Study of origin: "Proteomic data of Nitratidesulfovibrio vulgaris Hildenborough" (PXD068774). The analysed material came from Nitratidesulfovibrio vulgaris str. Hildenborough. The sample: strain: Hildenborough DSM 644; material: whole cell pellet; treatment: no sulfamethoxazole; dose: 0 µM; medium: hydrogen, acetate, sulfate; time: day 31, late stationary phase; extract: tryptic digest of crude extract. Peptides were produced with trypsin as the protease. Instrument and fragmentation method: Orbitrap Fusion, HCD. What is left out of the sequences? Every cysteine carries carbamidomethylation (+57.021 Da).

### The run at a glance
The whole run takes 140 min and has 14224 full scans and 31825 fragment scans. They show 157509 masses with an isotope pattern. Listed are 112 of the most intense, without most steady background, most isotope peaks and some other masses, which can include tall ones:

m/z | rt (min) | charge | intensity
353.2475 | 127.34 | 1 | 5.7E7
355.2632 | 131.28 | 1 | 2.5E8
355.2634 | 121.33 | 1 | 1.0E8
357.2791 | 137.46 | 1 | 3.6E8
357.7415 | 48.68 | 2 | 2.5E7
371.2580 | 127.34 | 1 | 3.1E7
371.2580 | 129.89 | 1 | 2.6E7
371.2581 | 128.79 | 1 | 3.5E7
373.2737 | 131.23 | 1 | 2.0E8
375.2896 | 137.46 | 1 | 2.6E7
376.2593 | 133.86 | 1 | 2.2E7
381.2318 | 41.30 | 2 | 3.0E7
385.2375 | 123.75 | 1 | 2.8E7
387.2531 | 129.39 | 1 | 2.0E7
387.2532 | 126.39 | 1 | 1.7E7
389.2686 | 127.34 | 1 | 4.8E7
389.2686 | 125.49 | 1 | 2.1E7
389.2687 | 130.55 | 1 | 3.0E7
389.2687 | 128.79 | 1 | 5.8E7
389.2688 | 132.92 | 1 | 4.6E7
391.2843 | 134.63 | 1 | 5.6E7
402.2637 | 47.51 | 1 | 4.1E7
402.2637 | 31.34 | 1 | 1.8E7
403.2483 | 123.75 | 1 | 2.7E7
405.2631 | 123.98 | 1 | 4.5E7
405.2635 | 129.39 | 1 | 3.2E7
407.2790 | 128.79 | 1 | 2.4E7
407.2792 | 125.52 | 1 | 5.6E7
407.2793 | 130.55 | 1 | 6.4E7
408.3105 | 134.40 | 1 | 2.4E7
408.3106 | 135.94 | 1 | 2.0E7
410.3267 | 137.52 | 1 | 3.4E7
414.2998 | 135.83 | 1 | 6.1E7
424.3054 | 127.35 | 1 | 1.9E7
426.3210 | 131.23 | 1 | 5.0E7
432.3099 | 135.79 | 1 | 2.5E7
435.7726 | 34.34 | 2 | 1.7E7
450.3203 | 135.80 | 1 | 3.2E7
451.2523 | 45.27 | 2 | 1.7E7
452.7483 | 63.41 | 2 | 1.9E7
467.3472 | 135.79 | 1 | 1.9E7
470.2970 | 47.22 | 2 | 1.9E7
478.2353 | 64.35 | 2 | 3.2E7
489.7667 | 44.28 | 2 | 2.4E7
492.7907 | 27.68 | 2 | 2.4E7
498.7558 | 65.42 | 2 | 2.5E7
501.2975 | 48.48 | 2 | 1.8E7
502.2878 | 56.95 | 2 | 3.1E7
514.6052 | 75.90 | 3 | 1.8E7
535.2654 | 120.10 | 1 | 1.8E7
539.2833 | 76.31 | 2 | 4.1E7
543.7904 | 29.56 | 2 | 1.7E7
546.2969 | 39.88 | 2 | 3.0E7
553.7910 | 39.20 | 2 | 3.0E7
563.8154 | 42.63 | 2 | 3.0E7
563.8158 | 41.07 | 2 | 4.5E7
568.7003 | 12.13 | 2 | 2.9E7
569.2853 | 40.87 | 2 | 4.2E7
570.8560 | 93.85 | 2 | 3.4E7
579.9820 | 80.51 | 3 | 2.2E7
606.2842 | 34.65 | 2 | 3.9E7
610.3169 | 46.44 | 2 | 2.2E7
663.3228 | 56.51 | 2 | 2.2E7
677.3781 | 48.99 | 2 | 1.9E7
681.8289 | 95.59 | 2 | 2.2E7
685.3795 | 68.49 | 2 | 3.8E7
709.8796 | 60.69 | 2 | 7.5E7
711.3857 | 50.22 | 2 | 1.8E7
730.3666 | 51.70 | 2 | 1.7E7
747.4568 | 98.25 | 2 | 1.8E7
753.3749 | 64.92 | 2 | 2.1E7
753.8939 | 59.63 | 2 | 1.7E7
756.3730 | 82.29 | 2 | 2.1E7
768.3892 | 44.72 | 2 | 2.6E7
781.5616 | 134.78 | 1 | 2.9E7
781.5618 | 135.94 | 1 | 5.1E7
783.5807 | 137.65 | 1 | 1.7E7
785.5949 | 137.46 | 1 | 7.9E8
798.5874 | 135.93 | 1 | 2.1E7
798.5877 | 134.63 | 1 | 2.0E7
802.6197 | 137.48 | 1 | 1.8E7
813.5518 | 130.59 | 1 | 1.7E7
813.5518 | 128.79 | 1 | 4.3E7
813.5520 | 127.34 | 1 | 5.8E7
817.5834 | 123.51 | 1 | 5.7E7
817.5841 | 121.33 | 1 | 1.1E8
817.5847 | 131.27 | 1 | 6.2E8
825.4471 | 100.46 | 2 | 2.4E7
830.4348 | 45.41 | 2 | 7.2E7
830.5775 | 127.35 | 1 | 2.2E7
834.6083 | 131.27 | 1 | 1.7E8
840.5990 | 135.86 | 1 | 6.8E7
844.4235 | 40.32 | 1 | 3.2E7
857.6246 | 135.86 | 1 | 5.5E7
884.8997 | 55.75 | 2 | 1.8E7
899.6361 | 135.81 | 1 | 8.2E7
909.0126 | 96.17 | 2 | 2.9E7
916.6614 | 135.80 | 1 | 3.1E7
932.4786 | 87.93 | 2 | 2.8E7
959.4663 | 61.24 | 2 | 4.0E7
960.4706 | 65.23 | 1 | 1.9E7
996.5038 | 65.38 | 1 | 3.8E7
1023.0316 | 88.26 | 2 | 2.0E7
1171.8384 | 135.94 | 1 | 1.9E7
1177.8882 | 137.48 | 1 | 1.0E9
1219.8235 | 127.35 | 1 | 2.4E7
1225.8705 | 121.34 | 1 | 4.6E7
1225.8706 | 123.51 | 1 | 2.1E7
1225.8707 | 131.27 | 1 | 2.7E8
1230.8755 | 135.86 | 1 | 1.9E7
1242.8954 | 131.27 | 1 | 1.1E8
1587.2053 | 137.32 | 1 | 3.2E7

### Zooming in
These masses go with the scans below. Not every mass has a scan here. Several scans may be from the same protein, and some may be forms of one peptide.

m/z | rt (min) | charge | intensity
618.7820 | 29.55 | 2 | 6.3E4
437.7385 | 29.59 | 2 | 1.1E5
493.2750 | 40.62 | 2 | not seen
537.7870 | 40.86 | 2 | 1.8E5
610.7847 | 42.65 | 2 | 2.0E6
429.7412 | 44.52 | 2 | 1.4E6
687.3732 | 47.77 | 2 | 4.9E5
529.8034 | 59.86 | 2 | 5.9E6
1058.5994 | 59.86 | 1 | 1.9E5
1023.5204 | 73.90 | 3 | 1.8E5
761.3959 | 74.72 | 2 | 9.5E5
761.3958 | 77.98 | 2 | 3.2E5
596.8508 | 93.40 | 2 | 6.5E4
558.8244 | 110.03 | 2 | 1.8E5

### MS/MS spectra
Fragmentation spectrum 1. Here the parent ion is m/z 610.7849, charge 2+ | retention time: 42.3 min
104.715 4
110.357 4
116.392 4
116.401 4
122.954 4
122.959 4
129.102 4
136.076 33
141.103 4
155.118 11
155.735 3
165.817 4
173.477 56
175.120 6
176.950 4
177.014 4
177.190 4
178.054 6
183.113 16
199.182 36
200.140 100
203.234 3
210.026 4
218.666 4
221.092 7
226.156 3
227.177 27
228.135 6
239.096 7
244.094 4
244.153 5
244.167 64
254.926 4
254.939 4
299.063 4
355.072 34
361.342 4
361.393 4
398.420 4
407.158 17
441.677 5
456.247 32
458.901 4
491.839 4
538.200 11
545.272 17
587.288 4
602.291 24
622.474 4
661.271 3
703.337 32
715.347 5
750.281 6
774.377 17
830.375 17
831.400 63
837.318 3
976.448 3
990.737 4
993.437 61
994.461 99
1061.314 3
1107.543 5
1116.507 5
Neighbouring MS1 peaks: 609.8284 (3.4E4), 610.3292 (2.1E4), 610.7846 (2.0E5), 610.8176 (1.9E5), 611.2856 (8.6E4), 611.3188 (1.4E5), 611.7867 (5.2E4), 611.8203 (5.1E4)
Assigned peaks: 244.167 [y2 +PK]; 456.247 [y4 +PD]; 587.288 [y5 +M]; 715.347 [y6 +Q]; 830.375 [y7 +D]; 993.437 [y8 +Y]; 228.135 [b2 +NI]; 129.102 [y1-H2O]; 226.156 [y2-H2O]; 200.140 [a2]; 407.158 [int. YDQ]; 538.200 [int. YDQM]; 136.076 [immonium Y]
Sequence: NIYDQMPDPK
Confidence: 99%
Source protein: Ech hydrogenase, subunit EchC, putative (DVU_0432, Q72EY6)

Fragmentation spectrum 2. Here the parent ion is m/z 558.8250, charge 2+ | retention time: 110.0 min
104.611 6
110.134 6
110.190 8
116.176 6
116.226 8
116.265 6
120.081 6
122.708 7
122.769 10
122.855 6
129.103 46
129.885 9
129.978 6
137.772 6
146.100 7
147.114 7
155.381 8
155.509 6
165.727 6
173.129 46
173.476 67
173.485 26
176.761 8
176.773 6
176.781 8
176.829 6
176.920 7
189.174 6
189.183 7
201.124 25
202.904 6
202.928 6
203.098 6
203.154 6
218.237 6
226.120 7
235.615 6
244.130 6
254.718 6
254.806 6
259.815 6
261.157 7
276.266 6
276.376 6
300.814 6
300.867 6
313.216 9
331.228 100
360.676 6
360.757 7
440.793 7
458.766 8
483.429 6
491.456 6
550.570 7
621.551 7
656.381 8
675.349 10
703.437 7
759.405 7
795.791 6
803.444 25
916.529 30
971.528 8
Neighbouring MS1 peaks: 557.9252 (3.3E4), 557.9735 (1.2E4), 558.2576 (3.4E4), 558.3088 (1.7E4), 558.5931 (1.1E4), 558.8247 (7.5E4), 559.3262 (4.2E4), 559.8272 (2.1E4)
Assigned peaks: 147.114 [y1 +K]; 261.157 [y2 +N]; 675.349 [y5 +DWI]; 803.444 [y6 +K]; 916.529 [y7 +I]; 458.766 [y7 2+]; 201.124 [b2 +SL]; 129.103 [y1-H2O]; 244.130 [y2-NH3]; 173.129 [a2]
Sequence: SLIKDWINK
Confidence: 99%
Source protein: Ech hydrogenase, subunit EchC, putative (DVU_0432, Q72EY6)

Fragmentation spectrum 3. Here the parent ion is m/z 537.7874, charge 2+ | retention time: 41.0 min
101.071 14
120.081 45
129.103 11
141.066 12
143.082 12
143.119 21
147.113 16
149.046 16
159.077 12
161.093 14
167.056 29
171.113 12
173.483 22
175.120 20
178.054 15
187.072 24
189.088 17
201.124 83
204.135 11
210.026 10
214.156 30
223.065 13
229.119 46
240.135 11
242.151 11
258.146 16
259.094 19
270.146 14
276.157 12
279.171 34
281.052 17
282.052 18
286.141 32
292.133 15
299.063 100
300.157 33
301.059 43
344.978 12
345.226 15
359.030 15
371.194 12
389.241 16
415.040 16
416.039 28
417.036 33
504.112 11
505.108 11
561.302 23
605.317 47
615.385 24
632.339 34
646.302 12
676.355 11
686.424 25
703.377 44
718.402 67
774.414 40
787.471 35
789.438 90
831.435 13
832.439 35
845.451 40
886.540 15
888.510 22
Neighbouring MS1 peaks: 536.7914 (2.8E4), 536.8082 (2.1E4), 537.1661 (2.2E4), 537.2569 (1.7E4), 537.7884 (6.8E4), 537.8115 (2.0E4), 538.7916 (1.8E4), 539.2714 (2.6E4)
Assigned peaks: 147.113 [y1 +K]; 276.157 [y2 +E]; 389.241 [y3 +L]; 605.317 [y5 +SE]; 718.402 [y6 +L]; 789.438 [y7 +A]; 888.510 [y8 +V]; 187.072 [b2 +AD]; 286.141 [b3 +V]; 129.103 [y1-H2O]; 159.077 [a2]; 258.146 [a3]
Sequence: ADVALSELEK
Confidence: 99%
Source protein: Endonuclease MutS2 (mutS2, Q72B48)
Probable co-eluting peptide: TSVTAGLAAVGK (2+, m/z 537.81): 189.088 [b2]; 204.135 [y2]; 615.385 [y7]; 686.424 [y8]; 787.471 [y9]; 886.540 [y10]

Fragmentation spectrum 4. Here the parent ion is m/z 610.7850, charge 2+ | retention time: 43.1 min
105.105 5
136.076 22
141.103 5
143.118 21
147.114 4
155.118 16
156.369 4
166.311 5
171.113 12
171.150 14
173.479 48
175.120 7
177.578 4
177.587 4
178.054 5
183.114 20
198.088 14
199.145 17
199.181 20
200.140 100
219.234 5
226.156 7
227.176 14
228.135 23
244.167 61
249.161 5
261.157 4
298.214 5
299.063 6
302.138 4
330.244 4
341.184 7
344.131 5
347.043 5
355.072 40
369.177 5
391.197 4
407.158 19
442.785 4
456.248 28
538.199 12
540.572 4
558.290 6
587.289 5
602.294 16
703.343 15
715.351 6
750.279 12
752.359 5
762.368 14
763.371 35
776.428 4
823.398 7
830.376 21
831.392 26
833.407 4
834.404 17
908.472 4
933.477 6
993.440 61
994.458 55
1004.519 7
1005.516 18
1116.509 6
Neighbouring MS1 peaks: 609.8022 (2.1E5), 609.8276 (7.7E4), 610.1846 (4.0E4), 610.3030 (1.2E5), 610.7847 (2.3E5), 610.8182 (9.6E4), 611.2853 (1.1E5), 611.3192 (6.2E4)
The same precursor as scan 1. Shared peaks include that scan's b2, y2, y4, y5, y6, y7 and y8.
Assigned peaks: 147.114 [y1 +K]; 244.167 [y2 +P]; 456.248 [y4 +PD]; 587.289 [y5 +M]; 715.351 [y6 +Q]; 830.376 [y7 +D]; 993.440 [y8 +Y]; 228.135 [b2 +NI]; 391.197 [b3 +Y]; 226.156 [y2-H2O]; 341.184 [y3-H2O]; 200.140 [a2]; 344.131 [int. MPD]; 407.158 [int. YDQ]; 538.199 [int. YDQM]; 136.076 [immonium Y]
Sequence: NIYDQMPDPK
Confidence: 99%
Source protein: Ech hydrogenase, subunit EchC, putative (DVU_0432, Q72EY6)

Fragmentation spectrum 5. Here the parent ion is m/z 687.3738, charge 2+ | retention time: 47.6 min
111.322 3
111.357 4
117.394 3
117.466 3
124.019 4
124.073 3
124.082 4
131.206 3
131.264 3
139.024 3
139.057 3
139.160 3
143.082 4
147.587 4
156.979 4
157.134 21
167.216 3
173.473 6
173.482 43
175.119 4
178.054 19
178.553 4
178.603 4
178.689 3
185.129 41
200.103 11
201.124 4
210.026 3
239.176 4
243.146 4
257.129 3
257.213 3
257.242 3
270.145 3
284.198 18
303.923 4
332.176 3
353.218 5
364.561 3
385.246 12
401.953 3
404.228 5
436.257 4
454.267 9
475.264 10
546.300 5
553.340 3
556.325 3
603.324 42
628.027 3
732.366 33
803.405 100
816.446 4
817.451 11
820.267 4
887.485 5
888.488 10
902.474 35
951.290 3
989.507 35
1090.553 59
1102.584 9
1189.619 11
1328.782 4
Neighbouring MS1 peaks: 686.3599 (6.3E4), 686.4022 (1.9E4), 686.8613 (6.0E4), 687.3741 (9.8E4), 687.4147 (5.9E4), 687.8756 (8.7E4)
Assigned peaks: 175.119 [y1 +R]; 404.228 [y4 +TAG]; 475.264 [y5 +A]; 546.300 [y6 +A]; 603.324 [y7 +G]; 732.366 [y8 +E]; 803.405 [y9 +A]; 902.474 [y10 +V]; 989.507 [y11 +S]; 1090.553 [y12 +T]; 1189.619 [y13 +V]; 185.129 [b2 +AL]; 284.198 [b3 +V]; 385.246 [b4 +T]; 454.267 [b5-H2O]; 553.340 [b6-H2O]; 157.134 [a2]; 143.082 [int. AA]; 200.103 [int. GAA]; 201.124 [int. VT]
Sequence: ALVTSVAEGAATAGR
Confidence: 99%
Source protein: Endonuclease MutS2 (mutS2, Q72B48)

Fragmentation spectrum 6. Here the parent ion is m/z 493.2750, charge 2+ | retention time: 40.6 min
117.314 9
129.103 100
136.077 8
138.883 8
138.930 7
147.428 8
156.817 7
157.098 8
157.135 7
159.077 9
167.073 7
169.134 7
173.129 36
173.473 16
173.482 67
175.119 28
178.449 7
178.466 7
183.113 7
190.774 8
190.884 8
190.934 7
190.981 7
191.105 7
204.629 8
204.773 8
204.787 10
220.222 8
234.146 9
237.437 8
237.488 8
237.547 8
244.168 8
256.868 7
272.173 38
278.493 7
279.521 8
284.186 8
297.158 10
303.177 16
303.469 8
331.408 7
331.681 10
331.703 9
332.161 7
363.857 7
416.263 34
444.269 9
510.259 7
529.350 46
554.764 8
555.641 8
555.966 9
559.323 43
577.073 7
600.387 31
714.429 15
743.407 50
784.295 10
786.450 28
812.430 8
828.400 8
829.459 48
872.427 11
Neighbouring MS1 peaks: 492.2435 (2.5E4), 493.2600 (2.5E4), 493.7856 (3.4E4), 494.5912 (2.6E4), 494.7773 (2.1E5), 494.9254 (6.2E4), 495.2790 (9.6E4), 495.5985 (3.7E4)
Assigned peaks: 175.119 [y1 +R]; 303.177 [y3 +AG]; 416.263 [y4 +L]; 529.350 [y5 +L]; 600.387 [y6 +A]; 714.429 [y7 +N]; 829.459 [y8 +D]; 157.098 [b2 +GV]; 812.430 [y8-NH3]; 129.103 [a2]
Sequence: GVDNALLAGR
Confidence: 99%
Source protein: Endonuclease MutS2 (mutS2, Q72B48)

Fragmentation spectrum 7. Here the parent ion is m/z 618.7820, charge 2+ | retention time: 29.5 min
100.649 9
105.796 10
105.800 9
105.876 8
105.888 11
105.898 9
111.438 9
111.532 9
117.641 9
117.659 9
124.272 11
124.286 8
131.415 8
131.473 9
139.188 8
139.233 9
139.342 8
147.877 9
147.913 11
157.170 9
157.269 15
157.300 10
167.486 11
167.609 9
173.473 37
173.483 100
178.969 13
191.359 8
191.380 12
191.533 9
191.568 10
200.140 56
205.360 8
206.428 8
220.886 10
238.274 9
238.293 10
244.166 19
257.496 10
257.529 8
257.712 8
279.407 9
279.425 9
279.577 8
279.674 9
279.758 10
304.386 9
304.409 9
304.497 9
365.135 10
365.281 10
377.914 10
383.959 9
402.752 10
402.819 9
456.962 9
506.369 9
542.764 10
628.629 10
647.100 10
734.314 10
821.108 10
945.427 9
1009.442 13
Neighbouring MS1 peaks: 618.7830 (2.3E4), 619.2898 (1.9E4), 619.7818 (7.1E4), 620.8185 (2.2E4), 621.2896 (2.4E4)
Assigned peaks: 244.166 [y2 +PK]; 1009.442 [y8]; 945.427 [y8-CH4SO]; 200.140 [a2]
Sequence: NIYDQM[+15.9949]PDPK
Confidence: 60%
Other candidates: something unlisted (40%)
Source protein: Ech hydrogenase, subunit EchC, putative (DVU_0432, Q72EY6), if the peptide is right

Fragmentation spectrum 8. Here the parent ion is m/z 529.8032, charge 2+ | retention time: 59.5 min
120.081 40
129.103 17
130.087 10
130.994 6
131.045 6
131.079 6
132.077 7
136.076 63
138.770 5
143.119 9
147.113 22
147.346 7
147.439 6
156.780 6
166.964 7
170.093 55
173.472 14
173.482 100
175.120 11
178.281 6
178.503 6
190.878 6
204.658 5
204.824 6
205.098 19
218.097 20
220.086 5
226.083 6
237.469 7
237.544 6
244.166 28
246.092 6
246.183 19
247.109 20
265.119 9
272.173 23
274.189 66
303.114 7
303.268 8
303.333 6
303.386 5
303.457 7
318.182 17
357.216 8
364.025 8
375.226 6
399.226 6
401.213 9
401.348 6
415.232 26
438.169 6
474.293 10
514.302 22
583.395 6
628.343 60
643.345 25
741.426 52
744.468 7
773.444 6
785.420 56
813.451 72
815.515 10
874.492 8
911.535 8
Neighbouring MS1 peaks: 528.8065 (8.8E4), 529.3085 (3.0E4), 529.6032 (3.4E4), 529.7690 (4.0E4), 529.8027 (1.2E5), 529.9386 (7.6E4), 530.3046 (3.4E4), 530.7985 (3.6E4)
Assigned peaks: 147.113 [y1 +K]; 244.166 [y2 +P]; 415.232 [y4 +GN]; 514.302 [y5 +V]; 628.343 [y6 +N]; 741.426 [y7 +I]; 911.535 [y9 +GI]; 205.098 [b2 +FG]; 318.182 [b3 +I]; 129.103 [y1-H2O]; 130.087 [y1-NH3]; 120.081 [immonium F]
Sequence: FGIINVGNPK
Confidence: 99%
Source protein: Ech hydrogenase, subunit EchC, putative (DVU_0432, Q72EY6)

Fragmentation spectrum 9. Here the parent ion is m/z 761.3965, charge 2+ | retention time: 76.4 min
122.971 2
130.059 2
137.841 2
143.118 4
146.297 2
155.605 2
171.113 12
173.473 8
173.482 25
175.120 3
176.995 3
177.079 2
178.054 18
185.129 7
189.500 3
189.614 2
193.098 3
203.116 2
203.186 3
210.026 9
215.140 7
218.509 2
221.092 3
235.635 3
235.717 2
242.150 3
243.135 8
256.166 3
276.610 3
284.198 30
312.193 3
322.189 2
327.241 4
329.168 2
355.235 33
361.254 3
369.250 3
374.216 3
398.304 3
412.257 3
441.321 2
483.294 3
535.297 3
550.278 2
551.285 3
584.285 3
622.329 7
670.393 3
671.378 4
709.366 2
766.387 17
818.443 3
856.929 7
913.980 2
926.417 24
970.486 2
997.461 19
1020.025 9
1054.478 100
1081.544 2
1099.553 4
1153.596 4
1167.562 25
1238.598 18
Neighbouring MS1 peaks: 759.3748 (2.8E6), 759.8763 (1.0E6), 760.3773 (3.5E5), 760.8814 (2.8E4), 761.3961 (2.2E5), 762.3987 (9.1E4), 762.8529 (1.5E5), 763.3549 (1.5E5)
Assigned peaks: 175.120 [y1 +R]; 322.189 [y2 +F]; 535.297 [y5 +GGV]; 622.329 [y6 +S]; 709.366 [y7 +S]; 766.387 [y8 +G]; 926.417 [y9 +C]; 997.461 [y10 +A]; 1054.478 [y11 +G]; 1167.562 [y12 +I]; 584.285 [y12 2+]; 1238.598 [y13 +A]; 171.113 [b2 +AV]; 284.198 [b3 +I]; 355.235 [b4 +A]; 143.118 [a2]; 327.241 [a4]; 185.129 [int. IA]; 242.150 [int. AIG]
Sequence: AVIAIGACGSSGGVFR
Confidence: 99%
Source protein: Ech hydrogenase, subunit EchC, putative (DVU_0432, Q72EY6)

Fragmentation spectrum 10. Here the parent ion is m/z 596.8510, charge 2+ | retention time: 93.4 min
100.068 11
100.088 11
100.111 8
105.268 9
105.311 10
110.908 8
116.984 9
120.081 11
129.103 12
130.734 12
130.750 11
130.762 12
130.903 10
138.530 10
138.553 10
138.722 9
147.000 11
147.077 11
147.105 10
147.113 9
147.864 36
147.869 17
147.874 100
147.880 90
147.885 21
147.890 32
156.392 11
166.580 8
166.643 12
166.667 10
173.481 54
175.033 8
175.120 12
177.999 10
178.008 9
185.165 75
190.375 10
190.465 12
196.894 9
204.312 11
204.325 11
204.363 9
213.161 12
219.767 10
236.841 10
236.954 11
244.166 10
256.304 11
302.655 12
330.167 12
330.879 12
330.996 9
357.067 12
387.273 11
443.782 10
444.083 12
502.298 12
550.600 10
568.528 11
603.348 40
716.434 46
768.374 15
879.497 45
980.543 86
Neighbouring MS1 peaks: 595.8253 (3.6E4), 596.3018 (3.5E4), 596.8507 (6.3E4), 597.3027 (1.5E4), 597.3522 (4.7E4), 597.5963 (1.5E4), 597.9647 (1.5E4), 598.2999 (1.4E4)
Assigned peaks: 175.120 [y1 +R]; 387.273 [y3 +LV]; 502.298 [y4 +D]; 603.348 [y5 +T]; 716.434 [y6 +L]; 879.497 [y7 +Y]; 980.543 [y8 +T]; 213.161 [b2 +VL]; 185.165 [a2]; 330.167 [int. LTD]
Sequence: VLTYLTDLVR
Confidence: 99%
Source protein: Endonuclease MutS2 (mutS2, Q72B48)

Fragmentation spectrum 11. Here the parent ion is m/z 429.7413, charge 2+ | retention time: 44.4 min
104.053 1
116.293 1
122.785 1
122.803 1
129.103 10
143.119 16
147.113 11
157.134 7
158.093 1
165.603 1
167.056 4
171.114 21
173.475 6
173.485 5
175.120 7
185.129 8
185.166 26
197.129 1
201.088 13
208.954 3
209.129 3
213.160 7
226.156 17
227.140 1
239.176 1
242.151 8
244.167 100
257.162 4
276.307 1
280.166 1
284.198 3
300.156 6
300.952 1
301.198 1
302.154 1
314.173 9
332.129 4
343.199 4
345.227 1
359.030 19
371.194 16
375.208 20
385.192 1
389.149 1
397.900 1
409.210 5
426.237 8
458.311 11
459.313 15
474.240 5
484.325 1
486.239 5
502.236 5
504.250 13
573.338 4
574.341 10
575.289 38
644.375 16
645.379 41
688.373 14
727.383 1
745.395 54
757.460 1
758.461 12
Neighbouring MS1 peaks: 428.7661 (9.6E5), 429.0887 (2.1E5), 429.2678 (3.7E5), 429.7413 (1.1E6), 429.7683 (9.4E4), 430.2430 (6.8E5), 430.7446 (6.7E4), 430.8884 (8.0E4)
Assigned peaks: 147.113 [y1 +K]; 244.167 [y2 +P]; 375.208 [y3 +M]; 504.250 [y4 +E]; 575.289 [y5 +A]; 688.373 [y6 +L]; 745.395 [y7 +G]; 171.114 [b2 +LG]; 284.198 [b3 +L]; 129.103 [y1-H2O]; 226.156 [y2-H2O]; 227.140 [y2-NH3]; 486.239 [y4-H2O]; 727.383 [y7-H2O]; 143.119 [a2]; 157.134 [int. LA-CO]; 185.129 [int. LA]; 201.088 [int. AE]; 242.151 [int. GLA]; 314.173 [int. LAE]; 332.129 [int. AEM]; 371.194 [int. GLAE]; 104.053 [immonium M]
Sequence: LGLAEMPK
Confidence: 99%
Source protein: Ech hydrogenase, subunit EchC, putative (DVU_0432, Q72EY6)
Probable co-eluting peptide: VLADLAVR (2+, m/z 428.77): 175.120 [y1]; 213.160 [b2]; 345.227 [y3]; 458.311 [y4]; 573.338 [y5]; 644.375 [y6]; 757.460 [y7]

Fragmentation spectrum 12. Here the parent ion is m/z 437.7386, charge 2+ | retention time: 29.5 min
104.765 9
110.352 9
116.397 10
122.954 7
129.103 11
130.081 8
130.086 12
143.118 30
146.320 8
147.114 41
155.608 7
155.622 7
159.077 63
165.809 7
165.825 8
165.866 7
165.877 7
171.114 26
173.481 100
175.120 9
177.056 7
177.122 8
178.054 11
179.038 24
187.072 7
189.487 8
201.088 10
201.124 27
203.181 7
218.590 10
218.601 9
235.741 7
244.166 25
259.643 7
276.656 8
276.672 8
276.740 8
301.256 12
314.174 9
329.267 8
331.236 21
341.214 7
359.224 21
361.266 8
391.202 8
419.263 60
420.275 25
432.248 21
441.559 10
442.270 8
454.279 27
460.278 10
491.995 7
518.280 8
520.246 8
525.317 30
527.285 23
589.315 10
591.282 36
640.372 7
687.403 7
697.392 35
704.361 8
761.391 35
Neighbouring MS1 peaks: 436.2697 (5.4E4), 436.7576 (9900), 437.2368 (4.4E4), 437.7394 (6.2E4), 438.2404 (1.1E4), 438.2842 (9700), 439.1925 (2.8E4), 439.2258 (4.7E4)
Against scan 11, the neutral mass is about 15.99 Da heavier. Recurring here: that scan's b2, y1 and y2. Moved by the same mass: that scan's y3 to 391.202, y4 to 520.246, y5 to 591.282, y6 to 704.361, y7 to 761.391.
Assigned peaks: 147.114 [y1 +K]; 244.166 [y2 +P]; 391.202 [y3 +M[+15.9949]]; 520.246 [y4 +E]; 591.282 [y5 +A]; 704.361 [y6 +L]; 761.391 [y7 +G]; 171.114 [b2 +LG]; 129.103 [y1-H2O]; 130.086 [y1-NH3]; 527.285 [y5-CH4SO]; 640.372 [y6-CH4SO]; 697.392 [y7-CH4SO]; 143.118 [a2]; 314.174 [int. LAE]
Sequence: LGLAEM[+15.9949]PK
Confidence: 99%
Source protein: Ech hydrogenase, subunit EchC, putative (DVU_0432, Q72EY6)

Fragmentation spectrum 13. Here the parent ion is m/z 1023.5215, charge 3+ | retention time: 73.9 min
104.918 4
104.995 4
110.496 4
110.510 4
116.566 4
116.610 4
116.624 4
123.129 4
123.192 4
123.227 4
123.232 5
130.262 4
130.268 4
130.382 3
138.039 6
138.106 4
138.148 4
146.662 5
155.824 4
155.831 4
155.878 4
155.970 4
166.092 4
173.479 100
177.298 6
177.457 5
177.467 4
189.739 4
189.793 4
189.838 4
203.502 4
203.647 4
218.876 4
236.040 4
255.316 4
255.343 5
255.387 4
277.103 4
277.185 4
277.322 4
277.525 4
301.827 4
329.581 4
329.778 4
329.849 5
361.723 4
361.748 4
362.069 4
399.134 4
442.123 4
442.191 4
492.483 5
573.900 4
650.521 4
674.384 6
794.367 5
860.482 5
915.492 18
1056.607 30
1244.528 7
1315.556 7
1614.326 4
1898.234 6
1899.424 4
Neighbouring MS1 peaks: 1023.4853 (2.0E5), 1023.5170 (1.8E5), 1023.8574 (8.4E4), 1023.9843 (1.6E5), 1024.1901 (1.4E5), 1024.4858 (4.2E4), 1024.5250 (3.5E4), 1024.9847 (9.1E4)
Assigned peaks: 674.384 [y6]; 860.482 [y8 +SV]; 1056.607 [y10 +PV]; 915.492 [b8]
Sequence: VRETLSTQPAESQAEQEQPVSVDVATLR
Confidence: 60%
Other candidates: something unlisted (40%)
Source protein: Endonuclease MutS2 (mutS2, Q72B48), if the peptide is right

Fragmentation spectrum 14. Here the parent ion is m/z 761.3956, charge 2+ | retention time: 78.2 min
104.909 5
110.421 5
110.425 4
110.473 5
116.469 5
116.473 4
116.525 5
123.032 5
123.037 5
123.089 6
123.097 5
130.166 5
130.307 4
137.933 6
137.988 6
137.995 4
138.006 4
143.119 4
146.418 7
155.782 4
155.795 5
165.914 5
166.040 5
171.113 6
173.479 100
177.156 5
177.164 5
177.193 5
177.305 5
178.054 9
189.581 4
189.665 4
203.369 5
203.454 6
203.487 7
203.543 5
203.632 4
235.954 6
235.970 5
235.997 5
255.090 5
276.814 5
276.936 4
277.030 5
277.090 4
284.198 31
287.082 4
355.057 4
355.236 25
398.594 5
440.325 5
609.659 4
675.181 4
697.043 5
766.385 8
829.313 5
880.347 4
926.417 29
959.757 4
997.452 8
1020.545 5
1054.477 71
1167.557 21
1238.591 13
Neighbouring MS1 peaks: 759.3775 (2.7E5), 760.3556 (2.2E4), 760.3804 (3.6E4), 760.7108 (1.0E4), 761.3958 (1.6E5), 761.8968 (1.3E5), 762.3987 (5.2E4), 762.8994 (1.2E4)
The same precursor as scan 9, but 2 min later. Shared peaks include scan 9's b3, b4, y8, y9, y10, y11, y12 and y13.
Assigned peaks: 766.385 [y8]; 926.417 [y9 +C]; 997.452 [y10 +A]; 1054.477 [y11 +G]; 1167.557 [y12 +I]; 1238.591 [y13 +A]; 171.113 [b2 +AV]; 284.198 [b3 +I]; 355.236 [b4 +A]; 143.119 [a2]
Sequence: AVIAIGACGSSGGVFR
Confidence: 90%
Source protein: Ech hydrogenase, subunit EchC, putative (DVU_0432, Q72EY6)

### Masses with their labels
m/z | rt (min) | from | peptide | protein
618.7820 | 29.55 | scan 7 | NIYDQM[+15.9949]PDPK (uncertain) | Ech hydrogenase, subunit EchC, putative (Q72EY6), if the peptide is right
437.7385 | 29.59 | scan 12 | LGLAEM[+15.9949]PK | Ech hydrogenase, subunit EchC, putative (Q72EY6)
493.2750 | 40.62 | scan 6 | GVDNALLAGR | mutS2
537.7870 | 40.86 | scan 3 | ADVALSELEK | mutS2
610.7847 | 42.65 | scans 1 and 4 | NIYDQMPDPK | Ech hydrogenase, subunit EchC, putative (Q72EY6)
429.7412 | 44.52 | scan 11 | LGLAEMPK | Ech hydrogenase, subunit EchC, putative (Q72EY6)
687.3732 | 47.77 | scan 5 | ALVTSVAEGAATAGR | mutS2
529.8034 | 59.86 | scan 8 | FGIINVGNPK | Ech hydrogenase, subunit EchC, putative (Q72EY6)
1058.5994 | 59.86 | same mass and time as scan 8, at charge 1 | FGIINVGNPK | Ech hydrogenase, subunit EchC, putative (Q72EY6)
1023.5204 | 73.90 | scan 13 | VRETLSTQPAESQAEQEQPVSVDVATLR (uncertain) | mutS2, if the peptide is right
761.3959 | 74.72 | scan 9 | AVIAIGACGSSGGVFR | Ech hydrogenase, subunit EchC, putative (Q72EY6)
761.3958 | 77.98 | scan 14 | AVIAIGACGSSGGVFR | Ech hydrogenase, subunit EchC, putative (Q72EY6)
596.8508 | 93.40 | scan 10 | VLTYLTDLVR | mutS2
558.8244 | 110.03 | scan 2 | SLIKDWINK | Ech hydrogenase, subunit EchC, putative (Q72EY6)

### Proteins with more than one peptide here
- Scans 1, 2, 4, 8, 9, 11, 12 and 14: 5 peptides of Ech hydrogenase, subunit EchC, putative (DVU_0432, Q72EY6). These scans cover residues 2-10, 46-55, 76-101 and 145-152 of its 157 residues. Scan 7 may belong here too.
- Scans 3, 5, 6 and 10: 4 peptides of Endonuclease MutS2 (mutS2, Q72B48). These scans cover residues 103-117, 253-262 and 703-722 of its 771 residues. Scan 13 may belong here too.